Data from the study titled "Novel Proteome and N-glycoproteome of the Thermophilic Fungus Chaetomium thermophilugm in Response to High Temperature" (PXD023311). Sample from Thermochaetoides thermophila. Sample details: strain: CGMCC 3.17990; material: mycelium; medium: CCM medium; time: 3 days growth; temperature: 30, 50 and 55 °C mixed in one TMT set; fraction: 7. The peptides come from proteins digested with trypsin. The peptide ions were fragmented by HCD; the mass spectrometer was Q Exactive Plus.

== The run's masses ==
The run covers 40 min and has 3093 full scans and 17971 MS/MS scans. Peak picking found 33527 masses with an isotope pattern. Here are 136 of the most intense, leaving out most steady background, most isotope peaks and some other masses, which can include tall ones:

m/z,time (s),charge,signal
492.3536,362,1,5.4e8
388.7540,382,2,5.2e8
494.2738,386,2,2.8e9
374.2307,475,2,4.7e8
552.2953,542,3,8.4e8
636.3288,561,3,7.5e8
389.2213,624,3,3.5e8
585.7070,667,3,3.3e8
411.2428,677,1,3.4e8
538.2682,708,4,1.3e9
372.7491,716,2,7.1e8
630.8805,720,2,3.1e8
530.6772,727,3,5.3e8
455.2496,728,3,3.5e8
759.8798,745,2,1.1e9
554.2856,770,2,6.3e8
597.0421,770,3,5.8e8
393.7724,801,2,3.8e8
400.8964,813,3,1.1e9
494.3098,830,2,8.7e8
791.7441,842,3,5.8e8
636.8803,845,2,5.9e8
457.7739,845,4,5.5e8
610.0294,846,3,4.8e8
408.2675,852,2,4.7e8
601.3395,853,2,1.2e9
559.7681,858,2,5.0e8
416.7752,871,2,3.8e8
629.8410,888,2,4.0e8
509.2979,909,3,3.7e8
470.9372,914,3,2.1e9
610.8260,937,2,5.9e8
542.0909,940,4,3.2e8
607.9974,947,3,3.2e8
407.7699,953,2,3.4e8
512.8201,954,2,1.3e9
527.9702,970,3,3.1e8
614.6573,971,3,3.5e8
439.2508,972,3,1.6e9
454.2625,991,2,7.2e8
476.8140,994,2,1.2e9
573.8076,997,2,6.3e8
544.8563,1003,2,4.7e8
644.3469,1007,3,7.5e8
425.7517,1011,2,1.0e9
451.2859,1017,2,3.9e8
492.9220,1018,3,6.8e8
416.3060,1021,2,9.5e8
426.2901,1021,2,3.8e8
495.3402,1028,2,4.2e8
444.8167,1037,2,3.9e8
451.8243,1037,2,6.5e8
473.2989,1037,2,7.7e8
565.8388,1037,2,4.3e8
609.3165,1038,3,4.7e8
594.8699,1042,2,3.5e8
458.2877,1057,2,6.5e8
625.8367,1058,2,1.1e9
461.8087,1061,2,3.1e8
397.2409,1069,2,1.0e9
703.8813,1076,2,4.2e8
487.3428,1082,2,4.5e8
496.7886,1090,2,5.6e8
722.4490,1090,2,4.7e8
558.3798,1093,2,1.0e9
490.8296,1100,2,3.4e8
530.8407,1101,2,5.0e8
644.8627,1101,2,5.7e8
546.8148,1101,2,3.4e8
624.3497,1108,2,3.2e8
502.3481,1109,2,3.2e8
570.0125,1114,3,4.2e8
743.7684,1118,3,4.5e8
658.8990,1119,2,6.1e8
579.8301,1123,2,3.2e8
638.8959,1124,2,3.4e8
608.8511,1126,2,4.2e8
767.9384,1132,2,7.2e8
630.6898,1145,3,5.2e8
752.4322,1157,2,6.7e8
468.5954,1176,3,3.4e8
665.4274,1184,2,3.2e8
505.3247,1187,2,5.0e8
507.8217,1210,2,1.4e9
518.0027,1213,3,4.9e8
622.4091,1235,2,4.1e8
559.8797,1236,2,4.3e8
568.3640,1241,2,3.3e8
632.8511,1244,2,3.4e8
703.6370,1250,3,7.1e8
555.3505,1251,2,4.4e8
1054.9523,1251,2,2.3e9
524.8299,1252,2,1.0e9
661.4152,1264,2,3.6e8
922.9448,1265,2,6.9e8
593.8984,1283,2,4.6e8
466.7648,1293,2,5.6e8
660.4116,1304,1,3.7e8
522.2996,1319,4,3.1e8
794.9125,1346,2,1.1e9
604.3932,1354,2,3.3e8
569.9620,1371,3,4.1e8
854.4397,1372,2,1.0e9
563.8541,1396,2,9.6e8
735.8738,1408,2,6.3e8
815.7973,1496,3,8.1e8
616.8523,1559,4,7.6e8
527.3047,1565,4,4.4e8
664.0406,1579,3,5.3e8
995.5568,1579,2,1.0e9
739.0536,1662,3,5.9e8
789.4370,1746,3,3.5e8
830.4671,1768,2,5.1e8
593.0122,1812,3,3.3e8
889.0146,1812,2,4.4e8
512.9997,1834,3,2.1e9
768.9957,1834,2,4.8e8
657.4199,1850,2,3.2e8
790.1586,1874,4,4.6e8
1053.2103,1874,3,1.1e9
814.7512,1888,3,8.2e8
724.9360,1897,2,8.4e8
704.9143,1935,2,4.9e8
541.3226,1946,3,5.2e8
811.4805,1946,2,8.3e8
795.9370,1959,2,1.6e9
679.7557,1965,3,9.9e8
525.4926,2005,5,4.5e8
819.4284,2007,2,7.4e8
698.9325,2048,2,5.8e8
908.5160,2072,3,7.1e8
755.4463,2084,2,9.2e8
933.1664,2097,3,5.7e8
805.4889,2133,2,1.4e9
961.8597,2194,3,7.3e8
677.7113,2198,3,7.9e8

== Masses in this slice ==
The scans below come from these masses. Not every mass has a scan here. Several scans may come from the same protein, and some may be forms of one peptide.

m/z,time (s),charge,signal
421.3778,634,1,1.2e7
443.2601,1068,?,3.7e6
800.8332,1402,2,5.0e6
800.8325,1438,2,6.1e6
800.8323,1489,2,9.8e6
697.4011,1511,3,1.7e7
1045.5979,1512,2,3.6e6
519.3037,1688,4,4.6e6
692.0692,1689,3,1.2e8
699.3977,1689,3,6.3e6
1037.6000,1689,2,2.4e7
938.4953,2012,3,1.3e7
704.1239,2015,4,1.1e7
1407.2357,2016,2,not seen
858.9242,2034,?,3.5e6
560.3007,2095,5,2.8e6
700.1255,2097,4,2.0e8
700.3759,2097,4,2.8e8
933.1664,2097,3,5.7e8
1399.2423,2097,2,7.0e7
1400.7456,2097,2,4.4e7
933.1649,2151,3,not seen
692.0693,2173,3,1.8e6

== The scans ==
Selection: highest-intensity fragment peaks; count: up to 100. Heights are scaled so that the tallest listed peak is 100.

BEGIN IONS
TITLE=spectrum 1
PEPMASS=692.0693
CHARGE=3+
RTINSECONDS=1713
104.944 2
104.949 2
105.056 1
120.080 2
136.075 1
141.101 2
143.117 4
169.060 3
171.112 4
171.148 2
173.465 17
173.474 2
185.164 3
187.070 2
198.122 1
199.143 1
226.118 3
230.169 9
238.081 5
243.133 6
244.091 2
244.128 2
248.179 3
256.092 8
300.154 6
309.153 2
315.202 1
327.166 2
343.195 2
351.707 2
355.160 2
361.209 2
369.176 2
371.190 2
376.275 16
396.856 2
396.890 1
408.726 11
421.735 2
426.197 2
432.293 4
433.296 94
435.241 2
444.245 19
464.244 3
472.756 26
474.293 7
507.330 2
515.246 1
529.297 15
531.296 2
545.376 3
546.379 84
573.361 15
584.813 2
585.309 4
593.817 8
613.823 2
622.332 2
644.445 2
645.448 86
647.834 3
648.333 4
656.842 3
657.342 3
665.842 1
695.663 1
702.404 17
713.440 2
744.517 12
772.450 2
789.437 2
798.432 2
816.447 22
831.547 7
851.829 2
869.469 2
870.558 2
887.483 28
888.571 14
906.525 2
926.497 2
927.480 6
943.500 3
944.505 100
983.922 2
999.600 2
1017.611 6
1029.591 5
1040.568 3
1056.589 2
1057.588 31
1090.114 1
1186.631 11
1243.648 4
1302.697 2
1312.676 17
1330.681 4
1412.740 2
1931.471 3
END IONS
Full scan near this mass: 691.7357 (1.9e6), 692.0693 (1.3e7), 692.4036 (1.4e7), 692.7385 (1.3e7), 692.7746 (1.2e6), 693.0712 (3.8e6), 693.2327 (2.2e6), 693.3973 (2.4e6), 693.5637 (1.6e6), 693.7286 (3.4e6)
Match: [TMT6plex]-MIVENAGLEGSVVIGK[TMT6plex] [0.99]
Source protein: Mitochondrial heat shock protein 60-like protein (CTHT_0006080, G0RYB3, Chaetomium thermophilum)
Ions assigned:
y1	376.275
y2	433.296
y3	546.379
y4	645.448
y5	744.517
y6	831.547
y7	888.571
y8	1017.611
b1	361.209
b2	474.293
b3	573.361
b4	702.404
b5	816.447
b6	887.483
b7	944.505
b8	1057.588
b9	1186.631
b10	1243.648
b11	1330.681
y7-H2O	870.558
y8-H2O	999.600
b5-H2O	798.432
b6-H2O	869.469
b7-H2O	926.497
b7-NH3	927.480
b8-NH3	1040.568
b11-H2O	1312.676
a8	1029.591
a11	1302.697
GL-CO internal	143.117
EG-H2O internal	169.060
GL internal	171.112
VV-CO internal	171.148
EG internal	187.070
VV internal	199.143
GSV-H2O internal	226.118
LE internal	243.133
EN internal	244.091
GSV internal	244.128
GLE internal	300.154
GSVV internal	343.195
AGLE internal	371.190
tag ion	230.169

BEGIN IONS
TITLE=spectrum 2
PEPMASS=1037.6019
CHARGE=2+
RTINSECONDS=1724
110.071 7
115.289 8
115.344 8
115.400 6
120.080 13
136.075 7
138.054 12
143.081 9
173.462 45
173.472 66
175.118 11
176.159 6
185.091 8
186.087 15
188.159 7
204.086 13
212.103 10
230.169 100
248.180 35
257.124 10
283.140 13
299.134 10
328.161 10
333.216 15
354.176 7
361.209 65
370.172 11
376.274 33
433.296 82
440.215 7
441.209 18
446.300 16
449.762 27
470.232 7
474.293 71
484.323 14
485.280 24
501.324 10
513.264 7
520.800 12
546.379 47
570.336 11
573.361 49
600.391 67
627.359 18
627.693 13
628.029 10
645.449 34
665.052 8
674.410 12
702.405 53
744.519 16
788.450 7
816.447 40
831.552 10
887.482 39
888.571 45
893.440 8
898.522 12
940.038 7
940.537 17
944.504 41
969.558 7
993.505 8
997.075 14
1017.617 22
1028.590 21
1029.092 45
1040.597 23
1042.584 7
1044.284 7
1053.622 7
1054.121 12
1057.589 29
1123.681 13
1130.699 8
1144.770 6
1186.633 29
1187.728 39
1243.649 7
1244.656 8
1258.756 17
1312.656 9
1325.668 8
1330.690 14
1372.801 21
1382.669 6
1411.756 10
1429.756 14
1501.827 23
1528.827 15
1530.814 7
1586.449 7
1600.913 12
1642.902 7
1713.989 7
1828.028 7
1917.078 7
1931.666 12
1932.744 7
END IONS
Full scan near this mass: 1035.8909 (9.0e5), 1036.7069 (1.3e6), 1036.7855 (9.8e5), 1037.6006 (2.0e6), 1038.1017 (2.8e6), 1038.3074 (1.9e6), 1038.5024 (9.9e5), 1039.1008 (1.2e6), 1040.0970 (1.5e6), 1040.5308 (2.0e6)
Same neutral mass as scan 1, at another charge and at about the same time. Shared peaks include that scan's y1, y2, y3, y4, y5, y6, y7 and y8.
Match: [TMT6plex]-MIVENAGLEGSVVIGK[TMT6plex] [0.99]
Source protein: Mitochondrial heat shock protein 60-like protein (CTHT_0006080, G0RYB3, Chaetomium thermophilum)
Ions assigned:
y1	376.274
y2	433.296
y3	546.379
y4	645.449
y5	744.519
y6	831.552
y7	888.571
y8	1017.617
y9	1130.699
y10	1187.728
y11	1258.756
y12	1372.801
y13	1501.827
y14	1600.913
y15	1713.989
b1	361.209
b2	474.293
b3	573.361
b4	702.405
b5	816.447
b6	887.482
b7	944.504
b8	1057.589
b9	1186.633
b10	1243.649
b11	1330.690
b12	1429.756
b13	1528.827
b11-H2O	1312.656
b12-H2O	1411.756
a1	333.216
a2	446.300
a4	674.410
a5	788.450
parent-H2O++	1028.590
parent-NH3++	1029.092
NA internal	186.087
tag ion	230.169
b10 13C	1244.656

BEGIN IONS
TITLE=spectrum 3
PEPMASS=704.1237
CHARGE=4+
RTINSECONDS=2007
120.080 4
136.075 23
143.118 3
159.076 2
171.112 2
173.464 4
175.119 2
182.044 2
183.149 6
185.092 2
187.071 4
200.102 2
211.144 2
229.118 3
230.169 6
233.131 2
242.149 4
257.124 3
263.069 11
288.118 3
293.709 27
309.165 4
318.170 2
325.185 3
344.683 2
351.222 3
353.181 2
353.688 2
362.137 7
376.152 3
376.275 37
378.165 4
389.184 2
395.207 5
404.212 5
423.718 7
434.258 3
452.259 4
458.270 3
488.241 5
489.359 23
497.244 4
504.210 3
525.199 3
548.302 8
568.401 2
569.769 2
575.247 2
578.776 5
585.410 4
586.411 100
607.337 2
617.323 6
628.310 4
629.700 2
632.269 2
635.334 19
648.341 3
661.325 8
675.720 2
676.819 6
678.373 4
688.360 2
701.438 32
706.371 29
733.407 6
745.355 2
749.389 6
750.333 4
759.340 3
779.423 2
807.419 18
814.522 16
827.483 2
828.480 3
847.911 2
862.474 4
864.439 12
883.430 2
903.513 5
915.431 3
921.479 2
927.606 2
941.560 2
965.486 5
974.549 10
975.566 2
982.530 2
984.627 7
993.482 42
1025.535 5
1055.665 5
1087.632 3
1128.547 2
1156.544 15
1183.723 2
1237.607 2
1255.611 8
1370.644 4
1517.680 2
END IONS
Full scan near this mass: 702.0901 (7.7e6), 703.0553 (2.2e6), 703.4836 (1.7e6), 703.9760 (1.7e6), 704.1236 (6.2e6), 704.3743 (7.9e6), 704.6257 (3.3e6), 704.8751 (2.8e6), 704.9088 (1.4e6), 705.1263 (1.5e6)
Match: [TMT6plex]-GFNSATGEYVDM[Oxidation]IQAGILDPLK[TMT6plex] [0.99]
Source protein: Mitochondrial heat shock protein 60-like protein (CTHT_0006080, G0RYB3, Chaetomium thermophilum)
Ions assigned:
y1	376.275
y2	489.359
y3	586.411
y3++	293.709
y4	701.438
y4++	351.222
y5	814.522
y6	927.606
y7	984.627
y8	1055.665
y9	1183.723
b2	434.258
b3	548.302
b4	635.334
b5	706.371
b6	807.419
b7	864.439
b8	993.482
b9	1156.544
b10	1255.611
b11	1370.644
b12	1517.680
y3-H2O	568.401
b4-H2O	617.323
b5-H2O	688.360
b10-H2O	1237.607
a4	607.337
a5	678.373
a6	779.423
a8	965.486
a9	1128.547
GI-CO internal	143.118
SA internal	159.076
GI internal	171.112
PL-CO internal	183.149
GE internal	187.071
QA internal	200.102
PL internal	211.144
LD internal	229.118
IQ internal	242.149
QAG internal	257.124
DM[Oxidation] internal	263.069
TGE internal	288.118
VDM[Oxidation] internal	362.137
DM[Oxidation]I internal	376.152
YVD internal	378.165
M[Oxidation]IQ internal	389.184
DM[Oxidation]IQ internal	504.210
YVDM[Oxidation] internal	525.199
imm. F	120.080
imm. Y	136.075
tag ion	230.169

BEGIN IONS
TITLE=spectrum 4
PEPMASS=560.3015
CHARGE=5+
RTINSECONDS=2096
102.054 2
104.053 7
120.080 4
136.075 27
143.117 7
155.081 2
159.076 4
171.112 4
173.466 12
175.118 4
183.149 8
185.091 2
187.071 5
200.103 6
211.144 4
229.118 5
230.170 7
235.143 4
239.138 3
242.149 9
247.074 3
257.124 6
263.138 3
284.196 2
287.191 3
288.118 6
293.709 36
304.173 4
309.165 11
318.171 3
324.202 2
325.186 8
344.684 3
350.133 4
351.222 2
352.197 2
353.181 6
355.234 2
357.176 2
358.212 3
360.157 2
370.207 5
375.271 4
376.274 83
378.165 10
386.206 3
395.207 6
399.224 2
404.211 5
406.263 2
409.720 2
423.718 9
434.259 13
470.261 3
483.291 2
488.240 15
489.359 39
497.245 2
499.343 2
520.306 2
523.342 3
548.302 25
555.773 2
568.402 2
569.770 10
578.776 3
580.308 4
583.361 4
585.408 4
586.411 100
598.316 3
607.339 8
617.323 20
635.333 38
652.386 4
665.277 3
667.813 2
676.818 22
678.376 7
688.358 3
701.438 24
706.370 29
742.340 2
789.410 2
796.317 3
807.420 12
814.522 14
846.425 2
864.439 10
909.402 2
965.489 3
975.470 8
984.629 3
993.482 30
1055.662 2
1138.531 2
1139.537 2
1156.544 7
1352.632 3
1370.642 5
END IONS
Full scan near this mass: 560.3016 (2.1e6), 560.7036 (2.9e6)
Relative to scan 3, this peptide measures about 15.99 Da lighter. The peaks in common include scan 3's y2, y3, y3++, y4, y4++, y5, y7 and y8.
Match: [TMT6plex]-GFNSATGEYVDMIQAGILDPLK[TMT6plex] [0.99]
Source protein: Mitochondrial heat shock protein 60-like protein (CTHT_0006080, G0RYB3, Chaetomium thermophilum)
Ions assigned:
y1	376.274
y2	489.359
y3	586.411
y3++	293.709
y4	701.438
y4++	351.222
y5	814.522
y7	984.629
y8	1055.662
b1	287.191
b2	434.259
b3	548.302
b4	635.333
b5	706.370
b6	807.420
b7	864.439
b8	993.482
b9	1156.544
b11	1370.642
y3-H2O	568.402
y9-H2O++	583.361
b4-H2O	617.323
b5-H2O	688.358
b6-H2O	789.410
b7-H2O	846.425
b8-H2O	975.470
b9-H2O	1138.531
b11-H2O	1352.632
a2	406.263
a3	520.306
a4	607.339
a5	678.376
a8	965.489
GI-CO internal	143.117
SA internal	159.076
GI internal	171.112
PL-CO internal	183.149
GE internal	187.071
QA internal	200.103
PL internal	211.144
LD internal	229.118
YV-CO internal	235.143
IQ internal	242.149
DM internal	247.074
QAG internal	257.124
YV internal	263.138
GIL internal	284.196
TGE internal	288.118
GEY internal	350.133
AGIL internal	355.234
DMI internal	360.157
IQAG internal	370.207
YVD internal	378.165
GILD internal	399.224
imm. E	102.054
imm. M	104.053
imm. F	120.080
imm. Y	136.075
tag ion	230.170
b9-H2O 13C	1139.537

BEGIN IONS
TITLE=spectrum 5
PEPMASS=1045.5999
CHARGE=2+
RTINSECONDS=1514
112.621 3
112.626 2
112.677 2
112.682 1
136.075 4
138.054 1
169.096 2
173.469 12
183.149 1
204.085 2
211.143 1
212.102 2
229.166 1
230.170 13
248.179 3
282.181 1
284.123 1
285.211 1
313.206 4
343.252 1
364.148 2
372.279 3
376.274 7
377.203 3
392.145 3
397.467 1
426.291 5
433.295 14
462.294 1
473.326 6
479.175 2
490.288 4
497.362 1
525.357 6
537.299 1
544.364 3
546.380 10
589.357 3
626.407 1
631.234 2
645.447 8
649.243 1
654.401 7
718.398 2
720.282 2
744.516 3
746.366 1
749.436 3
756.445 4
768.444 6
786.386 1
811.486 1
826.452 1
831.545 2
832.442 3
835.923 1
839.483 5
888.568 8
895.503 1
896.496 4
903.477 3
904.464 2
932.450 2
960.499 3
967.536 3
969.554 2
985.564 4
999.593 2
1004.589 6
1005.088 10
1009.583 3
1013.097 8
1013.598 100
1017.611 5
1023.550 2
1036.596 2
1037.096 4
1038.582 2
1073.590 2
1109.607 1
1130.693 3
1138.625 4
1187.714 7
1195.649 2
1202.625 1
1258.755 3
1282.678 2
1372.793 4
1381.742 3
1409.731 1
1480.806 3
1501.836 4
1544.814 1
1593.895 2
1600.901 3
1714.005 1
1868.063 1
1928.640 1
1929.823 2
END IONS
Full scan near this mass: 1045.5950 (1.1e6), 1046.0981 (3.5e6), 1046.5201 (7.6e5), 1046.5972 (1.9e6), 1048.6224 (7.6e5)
Against scan 2, this peptide measures about 16.00 Da heavier. Recurring here: scan 2's y7, y8, y9, y10, y11, y12, y13 and y14. Moved by the same mass: scan 2's b1 to 377.203, b2 to 490.288, b3 to 589.357, b4 to 718.398, b5 to 832.442.
Match: [TMT6plex]-M[Oxidation]IVENAGLEGSVVIGK[TMT6plex] [0.99]
Source protein: Mitochondrial heat shock protein 60-like protein (CTHT_0006080, G0RYB3, Chaetomium thermophilum)
Ions assigned:
y1	376.274
y2	433.295
y3	546.380
y4	645.447
y5	744.516
y6	831.545
y7	888.568
y8	1017.611
y9	1130.693
y10	1187.714
y11	1258.755
y12	1372.793
y13	1501.836
y14	1600.901
b1	377.203
b2	490.288
b3	589.357
b4	718.398
b5	832.442
b6	903.477
b7	960.499
b8	1073.590
b9	1202.625
b13	1544.814
y8-H2O	999.593
b2-CH4SO	426.291
b3-CH4SO	525.357
b4-CH4SO	654.401
b5-CH4SO	768.444
b6-CH4SO	839.483
b7-CH4SO	896.496
b8-CH4SO	1009.583
b9-CH4SO	1138.625
b10-CH4SO	1195.649
b11-CH4SO	1282.678
b12-CH4SO	1381.742
b13-CH4SO	1480.806
b14-CH4SO	1593.895
a2	462.294
parent-CH4SO++	1013.598
parent-H2O++	1036.596
tag ion	230.170
parent-H2O++ 13C	1037.096

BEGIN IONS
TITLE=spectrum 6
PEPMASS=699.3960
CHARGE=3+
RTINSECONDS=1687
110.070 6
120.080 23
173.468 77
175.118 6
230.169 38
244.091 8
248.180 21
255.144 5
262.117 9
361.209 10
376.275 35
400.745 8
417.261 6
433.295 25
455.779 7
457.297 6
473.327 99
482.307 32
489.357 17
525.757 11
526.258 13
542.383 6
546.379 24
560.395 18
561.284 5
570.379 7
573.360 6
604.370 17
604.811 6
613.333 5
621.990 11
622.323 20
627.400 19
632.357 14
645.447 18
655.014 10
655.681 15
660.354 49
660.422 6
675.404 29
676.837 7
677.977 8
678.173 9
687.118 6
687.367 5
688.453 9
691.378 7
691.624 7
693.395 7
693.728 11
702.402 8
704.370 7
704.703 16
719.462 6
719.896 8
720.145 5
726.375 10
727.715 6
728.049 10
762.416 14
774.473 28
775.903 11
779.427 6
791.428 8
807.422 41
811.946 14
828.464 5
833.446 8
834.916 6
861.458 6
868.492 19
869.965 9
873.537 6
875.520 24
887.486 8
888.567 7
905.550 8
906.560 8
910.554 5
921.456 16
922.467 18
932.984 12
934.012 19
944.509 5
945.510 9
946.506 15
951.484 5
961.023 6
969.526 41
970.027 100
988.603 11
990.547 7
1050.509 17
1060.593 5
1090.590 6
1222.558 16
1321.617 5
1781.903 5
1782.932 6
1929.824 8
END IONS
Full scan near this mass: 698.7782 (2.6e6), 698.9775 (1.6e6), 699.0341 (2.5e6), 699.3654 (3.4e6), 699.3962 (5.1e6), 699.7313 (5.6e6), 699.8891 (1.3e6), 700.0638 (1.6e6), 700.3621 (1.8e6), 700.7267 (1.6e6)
Compared with scan 2, the neutral mass is about 21.98 Da heavier. The peaks in common include scan 2's b4, b6, b7, y1, y2, y3, y4 and y7.
Match: [TMT6plex]-MIVENAGLEGSVVIGK[TMT6plex] with a sodium ion in place of a proton (+21.982 Da); the site is not settled [0.90]
Source protein: Mitochondrial heat shock protein 60-like protein (CTHT_0006080, G0RYB3, Chaetomium thermophilum)
Ions assigned:
y1	376.275
y2	433.295
y3	546.379
y4	645.447
y7	888.567
y13++	762.416
y14++	811.946
y15++	868.492
b1	361.209
b3	573.360
b4	702.402
b6	887.486
b7	944.509
y11-NH3++	632.357
parent-H2O+++	693.395
parent-NH3+++	693.728
tag ion	230.169

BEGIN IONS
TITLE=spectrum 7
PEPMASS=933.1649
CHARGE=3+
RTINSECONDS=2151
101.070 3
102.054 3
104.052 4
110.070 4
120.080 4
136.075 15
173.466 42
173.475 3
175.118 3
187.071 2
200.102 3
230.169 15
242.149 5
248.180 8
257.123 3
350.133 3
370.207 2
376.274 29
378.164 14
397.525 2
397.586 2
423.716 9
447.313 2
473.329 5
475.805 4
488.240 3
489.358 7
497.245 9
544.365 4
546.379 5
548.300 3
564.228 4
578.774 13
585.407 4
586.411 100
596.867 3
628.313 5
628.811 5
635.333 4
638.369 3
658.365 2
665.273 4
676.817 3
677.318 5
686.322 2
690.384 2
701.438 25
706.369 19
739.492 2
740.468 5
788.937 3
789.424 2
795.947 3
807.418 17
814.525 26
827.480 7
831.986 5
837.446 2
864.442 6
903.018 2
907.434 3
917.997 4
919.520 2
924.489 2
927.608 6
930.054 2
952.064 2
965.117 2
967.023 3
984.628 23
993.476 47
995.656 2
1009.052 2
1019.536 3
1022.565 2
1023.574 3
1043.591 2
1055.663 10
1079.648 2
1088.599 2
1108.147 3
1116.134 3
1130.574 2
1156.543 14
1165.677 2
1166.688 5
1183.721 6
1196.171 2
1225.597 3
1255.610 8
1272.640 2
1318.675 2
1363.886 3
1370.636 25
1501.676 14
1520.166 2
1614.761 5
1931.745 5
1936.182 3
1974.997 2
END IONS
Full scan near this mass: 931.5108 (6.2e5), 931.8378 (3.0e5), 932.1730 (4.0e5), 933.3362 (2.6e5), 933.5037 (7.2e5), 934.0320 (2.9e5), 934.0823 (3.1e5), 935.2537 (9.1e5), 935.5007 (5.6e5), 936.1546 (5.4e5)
Same neutral mass as scan 4, in a different charge state. Shared peaks include scan 4's b11, y1, y2, y3, y4, y5, y7 and y8.
Match: [TMT6plex]-GFNSATGEYVDMIQAGILDPLK[TMT6plex] [0.99]
Source protein: Mitochondrial heat shock protein 60-like protein (CTHT_0006080, G0RYB3, Chaetomium thermophilum)
Ions assigned:
y1	376.274
y2	489.358
y3	586.411
y4	701.438
y5	814.525
y6	927.608
y7	984.628
y8	1055.663
y9	1183.721
b3	548.300
b4	635.333
b5	706.369
b6	807.418
b7	864.442
b8	993.476
b9	1156.543
b10	1255.610
b11	1370.636
b12	1501.676
b13	1614.761
y9-NH3	1166.688
GE internal	187.071
QA internal	200.102
IQ internal	242.149
QAG internal	257.123
GEY internal	350.133
IQAG internal	370.207
YVD internal	378.164
imm. Q	101.070
imm. E	102.054
imm. M	104.052
imm. F	120.080
imm. Y	136.075
tag ion	230.169

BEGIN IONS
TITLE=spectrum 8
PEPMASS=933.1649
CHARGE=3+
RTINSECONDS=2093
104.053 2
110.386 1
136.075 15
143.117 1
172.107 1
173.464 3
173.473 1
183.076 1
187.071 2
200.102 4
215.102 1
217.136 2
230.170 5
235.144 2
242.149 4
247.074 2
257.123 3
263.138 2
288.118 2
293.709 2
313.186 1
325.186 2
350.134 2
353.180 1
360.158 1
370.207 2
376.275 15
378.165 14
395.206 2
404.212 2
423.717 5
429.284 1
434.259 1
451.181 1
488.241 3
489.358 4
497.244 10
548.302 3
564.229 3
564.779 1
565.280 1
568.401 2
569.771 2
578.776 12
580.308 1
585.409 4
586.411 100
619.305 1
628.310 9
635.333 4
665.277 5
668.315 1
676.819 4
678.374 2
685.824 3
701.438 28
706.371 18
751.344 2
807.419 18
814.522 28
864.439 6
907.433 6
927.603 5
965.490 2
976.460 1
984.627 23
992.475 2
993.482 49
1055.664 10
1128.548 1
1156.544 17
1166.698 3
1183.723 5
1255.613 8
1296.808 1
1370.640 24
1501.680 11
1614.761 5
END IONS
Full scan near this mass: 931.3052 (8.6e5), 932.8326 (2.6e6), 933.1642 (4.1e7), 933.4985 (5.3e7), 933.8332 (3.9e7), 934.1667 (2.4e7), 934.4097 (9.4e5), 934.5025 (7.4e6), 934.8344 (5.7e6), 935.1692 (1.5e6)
The same precursor as scan 7. The peaks in common include that scan's y2, y3, y4, y5, y6, y7, y8 and y9.
Match: [TMT6plex]-GFNSATGEYVDMIQAGILDPLK[TMT6plex] [0.99]
Source protein: Mitochondrial heat shock protein 60-like protein (CTHT_0006080, G0RYB3, Chaetomium thermophilum)
Ions assigned:
y1	376.275
y2	489.358
y3	586.411
y3++	293.709
y4	701.438
y5	814.522
y6	927.603
y7	984.627
y8	1055.664
y9	1183.723
y10	1296.808
b2	434.259
b3	548.302
b4	635.333
b5	706.371
b6	807.419
b7	864.439
b8	993.482
b9	1156.544
b10	1255.613
b11	1370.640
b12	1501.680
b13	1614.761
y3-H2O	568.401
y9-NH3	1166.698
b8-NH3	976.460
a5	678.374
a8	965.490
a9	1128.548
QA-CO internal	172.107
GE internal	187.071
QA internal	200.102
VD internal	215.102
YV-CO internal	235.144
IQ internal	242.149
DM internal	247.074
QAG internal	257.123
YV internal	263.138
TGE internal	288.118
IQA internal	313.186
GEY internal	350.134
DMI internal	360.158
IQAG internal	370.207
YVD internal	378.165
TGEY internal	451.181
imm. M	104.053
imm. Y	136.075
tag ion	230.170

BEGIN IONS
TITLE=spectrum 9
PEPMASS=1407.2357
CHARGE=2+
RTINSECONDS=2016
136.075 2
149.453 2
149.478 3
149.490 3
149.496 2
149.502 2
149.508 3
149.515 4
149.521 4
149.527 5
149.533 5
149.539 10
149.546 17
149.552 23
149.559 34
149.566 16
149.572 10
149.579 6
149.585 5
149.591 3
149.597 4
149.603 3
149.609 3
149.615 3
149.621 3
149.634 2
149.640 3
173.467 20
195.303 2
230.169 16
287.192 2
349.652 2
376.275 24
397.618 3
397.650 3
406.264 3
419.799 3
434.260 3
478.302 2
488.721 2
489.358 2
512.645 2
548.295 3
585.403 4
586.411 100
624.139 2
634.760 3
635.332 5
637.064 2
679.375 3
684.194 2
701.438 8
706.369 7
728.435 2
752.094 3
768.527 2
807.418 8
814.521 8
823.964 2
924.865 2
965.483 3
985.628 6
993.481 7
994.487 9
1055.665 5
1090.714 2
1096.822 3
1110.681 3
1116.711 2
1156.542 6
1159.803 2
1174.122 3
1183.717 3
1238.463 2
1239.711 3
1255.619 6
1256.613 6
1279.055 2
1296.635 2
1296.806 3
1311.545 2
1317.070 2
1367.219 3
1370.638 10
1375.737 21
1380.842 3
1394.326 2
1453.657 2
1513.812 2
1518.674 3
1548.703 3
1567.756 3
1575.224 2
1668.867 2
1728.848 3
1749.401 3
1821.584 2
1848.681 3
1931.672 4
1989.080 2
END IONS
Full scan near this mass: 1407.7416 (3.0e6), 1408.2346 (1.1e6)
The same neutral mass as scan 3, at another charge and at about the same time. The peaks in common include scan 3's b11, y1, y2, y3, y4, y5, y8 and y9.
Match: [TMT6plex]-GFNSATGEYVDM[Oxidation]IQAGILDPLK[TMT6plex] [0.99]
Source protein: Mitochondrial heat shock protein 60-like protein (CTHT_0006080, G0RYB3, Chaetomium thermophilum)
Ions assigned:
y1	376.275
y2	489.358
y3	586.411
y4	701.438
y5	814.521
y8	1055.665
y9	1183.717
y10	1296.806
b1	287.192
b2	434.260
b4	635.332
b5	706.369
b6	807.418
b8	993.481
b9	1156.542
b10	1255.619
b11	1370.638
a2	406.264
a8	965.483
imm. Y	136.075
tag ion	230.169
b10 13C	1256.613

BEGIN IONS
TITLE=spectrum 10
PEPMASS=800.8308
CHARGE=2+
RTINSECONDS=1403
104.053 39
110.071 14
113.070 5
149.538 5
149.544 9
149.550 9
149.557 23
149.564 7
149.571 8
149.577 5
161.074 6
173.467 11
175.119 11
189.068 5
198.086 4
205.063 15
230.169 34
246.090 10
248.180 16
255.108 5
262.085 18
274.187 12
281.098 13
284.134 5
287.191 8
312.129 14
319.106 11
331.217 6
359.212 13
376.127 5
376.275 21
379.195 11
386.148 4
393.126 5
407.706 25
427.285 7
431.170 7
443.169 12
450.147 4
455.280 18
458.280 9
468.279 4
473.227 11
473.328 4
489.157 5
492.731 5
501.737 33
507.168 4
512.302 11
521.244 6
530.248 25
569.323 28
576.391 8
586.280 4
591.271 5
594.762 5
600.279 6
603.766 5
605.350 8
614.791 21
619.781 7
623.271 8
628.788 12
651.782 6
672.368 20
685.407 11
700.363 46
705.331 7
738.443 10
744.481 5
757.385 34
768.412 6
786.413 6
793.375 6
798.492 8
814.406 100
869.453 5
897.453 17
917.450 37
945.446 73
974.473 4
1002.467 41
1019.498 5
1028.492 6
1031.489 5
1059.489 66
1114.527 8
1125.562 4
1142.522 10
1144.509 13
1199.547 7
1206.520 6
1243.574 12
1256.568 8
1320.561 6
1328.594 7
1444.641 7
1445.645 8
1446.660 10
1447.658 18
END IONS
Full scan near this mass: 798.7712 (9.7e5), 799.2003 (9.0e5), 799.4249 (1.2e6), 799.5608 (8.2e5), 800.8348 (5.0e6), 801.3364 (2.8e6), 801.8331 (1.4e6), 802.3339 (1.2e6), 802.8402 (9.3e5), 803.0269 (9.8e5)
Match: [TMT6plex]-GPAGGMGGMGGM[Oxidation]GGMM [0.99]
Source protein: Mitochondrial heat shock protein 60-like protein (CTHT_0006080, G0RYB3, Chaetomium thermophilum)
Ions assigned:
y2	281.098
b1	287.191
b3	455.280
b4	512.302
b5	569.323
b6	700.363
b7	757.385
b8	814.406
b9	945.446
b10	1002.467
b11	1059.489
b12	1206.520
b14	1320.561
b12-CH4SO	1142.522
b13-CH4SO	1199.547
b14-CH4SO	1256.568
a3	427.285
a6	672.368
a8	786.413
a9	917.450
a10	974.473
a11	1031.489
GGM internal	246.090
GGM[Oxidation] internal	262.085
GGM[Oxidation]G internal	319.106
MGGM[Oxidation] internal	393.126
imm. M	104.053
tag ion	230.169
Apparently also in the isolation window: [TMT6plex]-EVFYEMNGEVR (2+, m/z 801.39): y1 175.119, y2 274.187, b2 458.280, b3 605.350, y6 705.331, b4 768.412, b5 897.453, b6 1028.492, y9 1144.509, y10 1243.574, b9 1328.594

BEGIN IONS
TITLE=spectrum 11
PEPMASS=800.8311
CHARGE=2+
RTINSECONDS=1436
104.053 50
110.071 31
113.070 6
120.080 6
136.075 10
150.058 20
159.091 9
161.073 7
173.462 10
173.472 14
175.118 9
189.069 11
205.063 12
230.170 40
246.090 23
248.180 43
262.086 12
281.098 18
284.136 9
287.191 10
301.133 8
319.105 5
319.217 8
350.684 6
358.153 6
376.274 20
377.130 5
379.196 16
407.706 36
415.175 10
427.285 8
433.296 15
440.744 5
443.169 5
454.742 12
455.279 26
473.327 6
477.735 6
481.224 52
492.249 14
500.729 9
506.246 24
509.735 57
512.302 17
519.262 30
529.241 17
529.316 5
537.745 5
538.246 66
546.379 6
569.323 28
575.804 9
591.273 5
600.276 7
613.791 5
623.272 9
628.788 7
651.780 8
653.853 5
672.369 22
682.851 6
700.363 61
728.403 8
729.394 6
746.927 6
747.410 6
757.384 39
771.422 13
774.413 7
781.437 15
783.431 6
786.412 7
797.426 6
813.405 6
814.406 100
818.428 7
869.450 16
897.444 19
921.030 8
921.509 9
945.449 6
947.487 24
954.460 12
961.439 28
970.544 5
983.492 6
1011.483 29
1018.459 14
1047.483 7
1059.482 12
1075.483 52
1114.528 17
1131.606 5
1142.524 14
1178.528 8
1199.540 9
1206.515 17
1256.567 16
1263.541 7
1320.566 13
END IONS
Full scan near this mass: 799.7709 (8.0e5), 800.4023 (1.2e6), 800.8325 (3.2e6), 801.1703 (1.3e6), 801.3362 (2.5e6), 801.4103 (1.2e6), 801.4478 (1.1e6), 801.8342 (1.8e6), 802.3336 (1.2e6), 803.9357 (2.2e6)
Same precursor as scan 10. A modification may sit on another residue here, which would move the fragments between the two sites. Shared peaks include scan 10's b4, b5, b6, b7, b8, b12, b14 and y2.
Match: [TMT6plex]-GPAGGMGGM[Oxidation]GGMGGMM [0.99]
Source protein: Mitochondrial heat shock protein 60-like protein (CTHT_0006080, G0RYB3, Chaetomium thermophilum)
Ions assigned:
y1	150.058
y2	281.098
b1	287.191
b3	455.279
b4	512.302
b5	569.323
b6	700.363
b7	757.384
b8	814.406
b9	961.439
b10	1018.459
b11	1075.483
b12	1206.515
b13	1263.541
b14	1320.566
y4-H2O	377.130
b9-CH4SO	897.444
b10-CH4SO	954.460
b11-CH4SO	1011.483
b12-CH4SO	1142.524
b13-CH4SO	1199.540
b14-CH4SO	1256.567
a3	427.285
a6	672.369
a7	729.394
a8	786.412
a11	1047.483
a12	1178.528
GGM internal	246.090
GGM[Oxidation] internal	262.086
GGM[Oxidation]G internal	319.105
imm. M	104.053
tag ion	230.170

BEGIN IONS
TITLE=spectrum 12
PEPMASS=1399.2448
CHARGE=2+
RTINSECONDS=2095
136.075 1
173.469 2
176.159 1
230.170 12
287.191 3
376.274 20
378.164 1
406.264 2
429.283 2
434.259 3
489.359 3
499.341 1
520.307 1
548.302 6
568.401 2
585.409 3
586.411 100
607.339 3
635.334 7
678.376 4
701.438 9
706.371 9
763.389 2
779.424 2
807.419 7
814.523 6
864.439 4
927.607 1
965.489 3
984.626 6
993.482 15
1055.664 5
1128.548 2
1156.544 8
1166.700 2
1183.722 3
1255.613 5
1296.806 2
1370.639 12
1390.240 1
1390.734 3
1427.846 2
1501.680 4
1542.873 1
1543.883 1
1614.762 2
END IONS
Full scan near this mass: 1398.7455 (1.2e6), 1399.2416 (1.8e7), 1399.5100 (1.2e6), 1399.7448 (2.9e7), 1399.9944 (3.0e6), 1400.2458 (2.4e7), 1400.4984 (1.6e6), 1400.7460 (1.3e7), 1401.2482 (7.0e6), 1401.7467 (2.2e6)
Same neutral mass as scan 7, at another charge. Shared peaks include scan 7's y2, y3, y4, y5, y6, y7, y8 and y9.
Match: [TMT6plex]-GFNSATGEYVDMIQAGILDPLK[TMT6plex] [0.99]
Source protein: Mitochondrial heat shock protein 60-like protein (CTHT_0006080, G0RYB3, Chaetomium thermophilum)
Ions assigned:
y1	376.274
y2	489.359
y3	586.411
y4	701.438
y5	814.523
y6	927.607
y7	984.626
y8	1055.664
y9	1183.722
y10	1296.806
y11	1427.846
y12	1542.873
b1	287.191
b2	434.259
b3	548.302
b4	635.334
b5	706.371
b6	807.419
b7	864.439
b8	993.482
b9	1156.544
b10	1255.613
b11	1370.639
b12	1501.680
b13	1614.762
y3-H2O	568.401
y9-NH3	1166.700
a2	406.264
a3	520.307
a4	607.339
a5	678.376
a6	779.424
a8	965.489
a9	1128.548
parent-H2O++	1390.240
parent-NH3++	1390.734
YVD internal	378.164
imm. Y	136.075
tag ion	230.170
y12 13C	1543.883

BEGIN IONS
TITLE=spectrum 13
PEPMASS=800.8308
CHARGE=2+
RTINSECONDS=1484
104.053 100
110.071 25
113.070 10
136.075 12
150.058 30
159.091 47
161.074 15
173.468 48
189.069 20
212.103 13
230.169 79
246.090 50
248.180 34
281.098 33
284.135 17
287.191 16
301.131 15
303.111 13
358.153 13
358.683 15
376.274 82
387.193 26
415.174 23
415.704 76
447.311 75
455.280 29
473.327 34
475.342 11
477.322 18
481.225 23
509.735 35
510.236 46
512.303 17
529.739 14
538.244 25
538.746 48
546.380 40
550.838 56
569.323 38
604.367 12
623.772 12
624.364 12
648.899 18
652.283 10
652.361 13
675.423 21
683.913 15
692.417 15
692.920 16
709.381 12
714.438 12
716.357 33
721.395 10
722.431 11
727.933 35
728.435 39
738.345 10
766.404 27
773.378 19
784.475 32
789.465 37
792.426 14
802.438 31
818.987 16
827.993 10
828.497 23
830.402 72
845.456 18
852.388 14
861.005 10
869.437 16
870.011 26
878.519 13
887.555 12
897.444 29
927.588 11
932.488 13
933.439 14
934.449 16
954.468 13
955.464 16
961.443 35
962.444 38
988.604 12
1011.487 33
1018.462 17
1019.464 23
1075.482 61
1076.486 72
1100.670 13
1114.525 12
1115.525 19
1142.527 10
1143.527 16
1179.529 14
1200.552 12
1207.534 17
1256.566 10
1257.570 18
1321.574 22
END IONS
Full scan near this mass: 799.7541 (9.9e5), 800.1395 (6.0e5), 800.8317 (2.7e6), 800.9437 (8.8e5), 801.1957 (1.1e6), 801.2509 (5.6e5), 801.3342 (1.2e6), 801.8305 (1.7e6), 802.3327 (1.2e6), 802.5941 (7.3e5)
Same precursor as scan 10. A modification may sit on another residue here, which would move the fragments between the two sites. The peaks in common include that scan's b1, b3, b4, b5 and y2.
Match: [TMT6plex]-GPAGGM[Oxidation]GGMGGMGGMM [0.99]
Source protein: Mitochondrial heat shock protein 60-like protein (CTHT_0006080, G0RYB3, Chaetomium thermophilum)
Ions assigned:
y1	150.058
y2	281.098
b1	287.191
b3	455.280
b4	512.303
b5	569.323
b6	716.357
b7	773.378
b8	830.402
b9	961.443
b10	1018.462
b11	1075.482
b6-CH4SO	652.361
b7-CH4SO	709.381
b8-CH4SO	766.404
b9-CH4SO	897.444
b10-CH4SO	954.468
b11-CH4SO	1011.487
b12-CH4SO	1142.527
b14-CH4SO	1256.566
imm. M	104.053
tag ion	230.169
b9 13C	962.444
b11 13C	1076.486

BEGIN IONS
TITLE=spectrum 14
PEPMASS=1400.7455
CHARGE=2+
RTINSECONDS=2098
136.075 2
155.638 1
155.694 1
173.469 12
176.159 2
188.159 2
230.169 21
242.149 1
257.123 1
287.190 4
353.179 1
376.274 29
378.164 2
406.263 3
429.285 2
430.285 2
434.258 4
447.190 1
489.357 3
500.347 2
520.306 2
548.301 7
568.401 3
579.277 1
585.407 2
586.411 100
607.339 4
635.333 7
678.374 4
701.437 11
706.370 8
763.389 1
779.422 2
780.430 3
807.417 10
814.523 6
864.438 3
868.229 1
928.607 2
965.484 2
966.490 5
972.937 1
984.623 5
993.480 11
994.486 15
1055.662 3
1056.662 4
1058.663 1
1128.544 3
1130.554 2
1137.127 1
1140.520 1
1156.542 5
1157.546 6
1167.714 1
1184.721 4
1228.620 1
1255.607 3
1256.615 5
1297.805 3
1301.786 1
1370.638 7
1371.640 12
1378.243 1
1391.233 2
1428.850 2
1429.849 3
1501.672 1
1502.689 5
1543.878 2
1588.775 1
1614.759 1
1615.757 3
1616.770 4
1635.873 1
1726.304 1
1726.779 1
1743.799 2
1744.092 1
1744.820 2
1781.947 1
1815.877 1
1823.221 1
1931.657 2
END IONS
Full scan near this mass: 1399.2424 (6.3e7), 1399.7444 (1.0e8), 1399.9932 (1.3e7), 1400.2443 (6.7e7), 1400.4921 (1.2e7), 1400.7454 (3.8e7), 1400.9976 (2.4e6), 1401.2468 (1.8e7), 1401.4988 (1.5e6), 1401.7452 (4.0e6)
Match: [TMT6plex]-GFNSATGEYVDMIQ[Deamidated]AGILDPLK[TMT6plex] as its M+2 isotope [0.90]
Source protein: Mitochondrial heat shock protein 60-like protein (CTHT_0006080, G0RYB3, Chaetomium thermophilum)
Ions assigned:
y1	376.274
y2	489.357
y3	586.411
y4	701.437
y5	814.523
y7	984.623
y8	1055.662
b1	287.190
b2	434.258
b3	548.301
b4	635.333
b5	706.370
b6	807.417
b7	864.438
b8	993.480
b9	1156.542
b10	1255.607
b11	1370.638
b12	1501.672
b13	1614.759
b14	1743.799
y3-H2O	568.401
b14-NH3	1726.779
a2	406.263
a3	520.306
a4	607.339
a5	678.374
a6	779.422
a8	965.484
a9	1128.544
AGI internal	242.149
YVD internal	378.164
imm. Y	136.075
tag ion	230.169
a6 13C	780.430
a8 13C	966.490
b8 13C	994.486
y8 13C	1056.662
b9 13C	1157.546
b10 13C	1256.615
b11 13C	1371.640
b13 13C	1615.757
b13 13C2	1616.770

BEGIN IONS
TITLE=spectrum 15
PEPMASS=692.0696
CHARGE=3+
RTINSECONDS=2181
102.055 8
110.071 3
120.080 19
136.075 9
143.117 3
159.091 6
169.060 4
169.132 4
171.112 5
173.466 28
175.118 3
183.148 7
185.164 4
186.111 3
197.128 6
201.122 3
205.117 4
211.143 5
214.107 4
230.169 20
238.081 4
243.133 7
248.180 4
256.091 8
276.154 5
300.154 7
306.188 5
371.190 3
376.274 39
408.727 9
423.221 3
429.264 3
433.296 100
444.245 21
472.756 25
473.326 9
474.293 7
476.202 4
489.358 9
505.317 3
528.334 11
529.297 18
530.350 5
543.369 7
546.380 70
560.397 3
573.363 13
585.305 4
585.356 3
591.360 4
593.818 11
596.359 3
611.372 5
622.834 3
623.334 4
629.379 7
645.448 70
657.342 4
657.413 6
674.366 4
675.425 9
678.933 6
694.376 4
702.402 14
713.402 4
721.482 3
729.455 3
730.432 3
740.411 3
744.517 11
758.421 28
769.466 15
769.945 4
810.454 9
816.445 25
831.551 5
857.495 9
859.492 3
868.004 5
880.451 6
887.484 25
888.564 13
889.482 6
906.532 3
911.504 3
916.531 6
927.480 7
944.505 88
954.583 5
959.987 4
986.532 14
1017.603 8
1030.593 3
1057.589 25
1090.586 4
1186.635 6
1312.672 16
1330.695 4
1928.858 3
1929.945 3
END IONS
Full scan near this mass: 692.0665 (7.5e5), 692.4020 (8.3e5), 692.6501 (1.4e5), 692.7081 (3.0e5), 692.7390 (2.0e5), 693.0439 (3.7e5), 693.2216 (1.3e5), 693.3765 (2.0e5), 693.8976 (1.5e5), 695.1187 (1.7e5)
The same precursor as scan 1, but 8 min later. Recurring here: that scan's y1, y2, y3, y4, y5, y6, y7 and y8.
Match: [TMT6plex]-MIVENAGLEGSVVIGK[TMT6plex] [0.99]
Source protein: Mitochondrial heat shock protein 60-like protein (CTHT_0006080, G0RYB3, Chaetomium thermophilum)
Ions assigned:
y1	376.274
y2	433.296
y3	546.380
y4	645.448
y5	744.517
y6	831.551
y7	888.564
y8	1017.603
y15++	857.495
b2	474.293
b3	573.363
b4	702.402
b5	816.445
b6	887.484
b7	944.505
b8	1057.589
b9	1186.635
b11	1330.695
y10-H2O++	585.356
b7-NH3	927.480
b11-H2O	1312.672
a6	859.492
GL-CO internal	143.117
GL internal	171.112
LE internal	243.133
GLE internal	300.154
AGLE internal	371.190
imm. E	102.055
tag ion	230.169

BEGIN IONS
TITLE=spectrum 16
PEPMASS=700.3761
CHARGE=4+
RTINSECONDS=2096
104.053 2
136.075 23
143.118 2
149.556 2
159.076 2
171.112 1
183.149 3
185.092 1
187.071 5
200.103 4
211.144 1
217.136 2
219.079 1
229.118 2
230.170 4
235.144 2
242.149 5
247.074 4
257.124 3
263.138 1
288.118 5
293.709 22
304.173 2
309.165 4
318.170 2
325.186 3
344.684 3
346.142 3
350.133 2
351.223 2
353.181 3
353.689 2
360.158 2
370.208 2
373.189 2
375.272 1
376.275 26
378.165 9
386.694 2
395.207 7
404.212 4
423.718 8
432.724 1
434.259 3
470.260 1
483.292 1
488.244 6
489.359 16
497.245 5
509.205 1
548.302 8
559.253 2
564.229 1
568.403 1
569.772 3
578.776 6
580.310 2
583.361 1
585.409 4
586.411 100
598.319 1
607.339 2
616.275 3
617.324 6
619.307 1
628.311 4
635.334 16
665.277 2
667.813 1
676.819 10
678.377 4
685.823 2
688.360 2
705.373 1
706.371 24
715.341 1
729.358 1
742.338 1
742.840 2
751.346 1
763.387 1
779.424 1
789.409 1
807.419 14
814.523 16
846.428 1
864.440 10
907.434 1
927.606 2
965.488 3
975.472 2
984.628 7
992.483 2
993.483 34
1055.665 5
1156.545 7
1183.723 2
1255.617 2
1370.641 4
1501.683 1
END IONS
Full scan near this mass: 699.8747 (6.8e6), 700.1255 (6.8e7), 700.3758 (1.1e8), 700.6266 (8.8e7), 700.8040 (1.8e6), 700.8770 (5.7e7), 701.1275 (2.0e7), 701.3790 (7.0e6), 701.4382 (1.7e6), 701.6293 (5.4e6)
Match: [TMT6plex]-GFNSATGEYVDMIQAGILDPLK[TMT6plex] as its M+1 isotope [0.99]
Source protein: Mitochondrial heat shock protein 60-like protein (CTHT_0006080, G0RYB3, Chaetomium thermophilum)
Ions assigned:
y1	376.275
y2	489.359
y3	586.411
y3++	293.709
y4++	351.223
y5	814.523
y6	927.606
y7	984.628
y8	1055.665
y9	1183.723
b2	434.259
b3	548.302
b4	635.334
b5	706.371
b6	807.419
b7	864.440
b8	993.483
b9	1156.545
b10	1255.617
b11	1370.641
b12	1501.683
y3-H2O	568.403
y9-H2O++	583.361
b4-H2O	617.324
b5-H2O	688.360
b6-H2O	789.409
b7-H2O	846.428
b8-H2O	975.472
a4	607.339
a5	678.377
a6	779.424
a8	965.488
GI-CO internal	143.118
SA internal	159.076
GI internal	171.112
PL-CO internal	183.149
GE internal	187.071
QA internal	200.103
PL internal	211.144
DM-CO internal	219.079
LD internal	229.118
YV-CO internal	235.144
IQ internal	242.149
DM internal	247.074
QAG internal	257.124
YV internal	263.138
TGE internal	288.118
VDM internal	346.142
GEY internal	350.133
DMI internal	360.158
IQAG internal	370.208
MIQ internal	373.189
YVD internal	378.165
YVDM internal	509.205
imm. M	104.053
imm. Y	136.075
tag ion	230.170

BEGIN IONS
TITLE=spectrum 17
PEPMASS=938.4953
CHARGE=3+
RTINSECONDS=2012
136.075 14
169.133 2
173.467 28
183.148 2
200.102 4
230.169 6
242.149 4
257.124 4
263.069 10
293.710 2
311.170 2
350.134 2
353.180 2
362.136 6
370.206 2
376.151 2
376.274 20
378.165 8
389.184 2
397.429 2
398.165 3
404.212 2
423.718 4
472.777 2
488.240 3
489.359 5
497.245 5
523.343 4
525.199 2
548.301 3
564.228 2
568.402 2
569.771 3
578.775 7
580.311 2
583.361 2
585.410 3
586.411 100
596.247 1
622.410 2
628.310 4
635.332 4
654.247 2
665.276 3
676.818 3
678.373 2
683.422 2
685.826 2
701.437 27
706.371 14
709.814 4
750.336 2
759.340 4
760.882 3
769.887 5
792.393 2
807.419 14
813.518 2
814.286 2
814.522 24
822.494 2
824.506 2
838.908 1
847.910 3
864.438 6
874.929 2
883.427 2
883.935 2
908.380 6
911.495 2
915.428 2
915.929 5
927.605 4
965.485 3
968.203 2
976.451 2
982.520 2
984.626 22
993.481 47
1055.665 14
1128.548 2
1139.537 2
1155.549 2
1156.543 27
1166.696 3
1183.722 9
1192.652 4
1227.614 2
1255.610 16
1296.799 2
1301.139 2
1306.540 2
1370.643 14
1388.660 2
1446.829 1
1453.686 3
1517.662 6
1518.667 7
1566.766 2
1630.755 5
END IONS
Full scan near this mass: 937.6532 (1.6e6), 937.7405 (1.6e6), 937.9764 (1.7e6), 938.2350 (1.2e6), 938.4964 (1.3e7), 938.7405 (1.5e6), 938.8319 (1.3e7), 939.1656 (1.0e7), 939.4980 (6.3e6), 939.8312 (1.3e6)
The same neutral mass as scan 3, in a different charge state and at about the same time. Recurring here: that scan's y3, y3++, y4, y5, y6, y7, y8 and y9.
Match: [TMT6plex]-GFNSATGEYVDM[Oxidation]IQAGILDPLK[TMT6plex] [0.99]
Source protein: Mitochondrial heat shock protein 60-like protein (CTHT_0006080, G0RYB3, Chaetomium thermophilum)
Ions assigned:
y1	376.274
y2	489.359
y3	586.411
y3++	293.710
y4	701.437
y5	814.522
y6	927.605
y7	984.626
y8	1055.665
y9	1183.722
y10	1296.799
b3	548.301
b4	635.332
b5	706.371
b6	807.419
b7	864.438
b8	993.481
b9	1156.543
b10	1255.610
b11	1370.643
b12	1517.662
b13	1630.755
y3-H2O	568.402
y4-H2O	683.422
y9-NH3	1166.696
y9-H2O++	583.361
b8-NH3	976.451
b13-CH4SO	1566.766
a5	678.373
a8	965.485
a9	1128.548
a10	1227.614
QA internal	200.102
IQ internal	242.149
QAG internal	257.124
DM[Oxidation] internal	263.069
GEY internal	350.134
VDM[Oxidation] internal	362.136
IQAG internal	370.206
DM[Oxidation]I internal	376.151
YVD internal	378.165
M[Oxidation]IQ internal	389.184
YVDM[Oxidation] internal	525.199
imm. Y	136.075
tag ion	230.169
b12 13C	1518.667

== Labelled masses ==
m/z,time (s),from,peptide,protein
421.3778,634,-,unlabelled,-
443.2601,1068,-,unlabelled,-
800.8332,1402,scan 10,[TMT6plex]-GPAGGMGGMGGM[Oxidation]GGMM,Mitochondrial heat shock protein 60-like protein (G0RYB3)
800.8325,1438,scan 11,[TMT6plex]-GPAGGMGGM[Oxidation]GGMGGMM,Mitochondrial heat shock protein 60-like protein (G0RYB3)
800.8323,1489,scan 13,[TMT6plex]-GPAGGM[Oxidation]GGMGGMGGMM,Mitochondrial heat shock protein 60-like protein (G0RYB3)
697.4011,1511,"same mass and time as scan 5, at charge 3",[TMT6plex]-M[Oxidation]IVENAGLEGSVVIGK[TMT6plex],Mitochondrial heat shock protein 60-like protein (G0RYB3)
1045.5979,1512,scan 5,[TMT6plex]-M[Oxidation]IVENAGLEGSVVIGK[TMT6plex],Mitochondrial heat shock protein 60-like protein (G0RYB3)
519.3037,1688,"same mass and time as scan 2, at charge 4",[TMT6plex]-MIVENAGLEGSVVIGK[TMT6plex],Mitochondrial heat shock protein 60-like protein (G0RYB3)
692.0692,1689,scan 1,[TMT6plex]-MIVENAGLEGSVVIGK[TMT6plex],Mitochondrial heat shock protein 60-like protein (G0RYB3)
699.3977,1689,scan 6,"[TMT6plex]-MIVENAGLEGSVVIGK[TMT6plex], carrying a sodium ion in place of a proton (+21.982 Da) at an undetermined site",Mitochondrial heat shock protein 60-like protein (G0RYB3)
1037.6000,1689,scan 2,[TMT6plex]-MIVENAGLEGSVVIGK[TMT6plex],Mitochondrial heat shock protein 60-like protein (G0RYB3)
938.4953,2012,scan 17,[TMT6plex]-GFNSATGEYVDM[Oxidation]IQAGILDPLK[TMT6plex],Mitochondrial heat shock protein 60-like protein (G0RYB3)
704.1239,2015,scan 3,[TMT6plex]-GFNSATGEYVDM[Oxidation]IQAGILDPLK[TMT6plex],Mitochondrial heat shock protein 60-like protein (G0RYB3)
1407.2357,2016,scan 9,[TMT6plex]-GFNSATGEYVDM[Oxidation]IQAGILDPLK[TMT6plex],Mitochondrial heat shock protein 60-like protein (G0RYB3)
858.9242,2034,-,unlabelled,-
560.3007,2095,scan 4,[TMT6plex]-GFNSATGEYVDMIQAGILDPLK[TMT6plex],Mitochondrial heat shock protein 60-like protein (G0RYB3)
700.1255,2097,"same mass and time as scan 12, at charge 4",[TMT6plex]-GFNSATGEYVDMIQAGILDPLK[TMT6plex],Mitochondrial heat shock protein 60-like protein (G0RYB3)
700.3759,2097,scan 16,[TMT6plex]-GFNSATGEYVDMIQAGILDPLK[TMT6plex] as its M+1 isotope,Mitochondrial heat shock protein 60-like protein (G0RYB3)
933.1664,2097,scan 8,[TMT6plex]-GFNSATGEYVDMIQAGILDPLK[TMT6plex],Mitochondrial heat shock protein 60-like protein (G0RYB3)
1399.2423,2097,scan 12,[TMT6plex]-GFNSATGEYVDMIQAGILDPLK[TMT6plex],Mitochondrial heat shock protein 60-like protein (G0RYB3)
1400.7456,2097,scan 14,[TMT6plex]-GFNSATGEYVDMIQ[Deamidated]AGILDPLK[TMT6plex] as its M+2 isotope,Mitochondrial heat shock protein 60-like protein (G0RYB3)
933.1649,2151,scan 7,[TMT6plex]-GFNSATGEYVDMIQAGILDPLK[TMT6plex],Mitochondrial heat shock protein 60-like protein (G0RYB3)
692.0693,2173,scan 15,[TMT6plex]-MIVENAGLEGSVVIGK[TMT6plex],Mitochondrial heat shock protein 60-like protein (G0RYB3)

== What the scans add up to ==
- Scans 1, 2, 3, 4, 5, 6, 7, 8, 9, 10, 11, 12, 13, 14, 15, 16 and 17: 3 peptides of Mitochondrial heat shock protein 60-like protein (CTHT_0006080, G0RYB3, Chaetomium thermophilum). These scans cover residues 481-496, 508-529 and 560-575 of its 575 residues.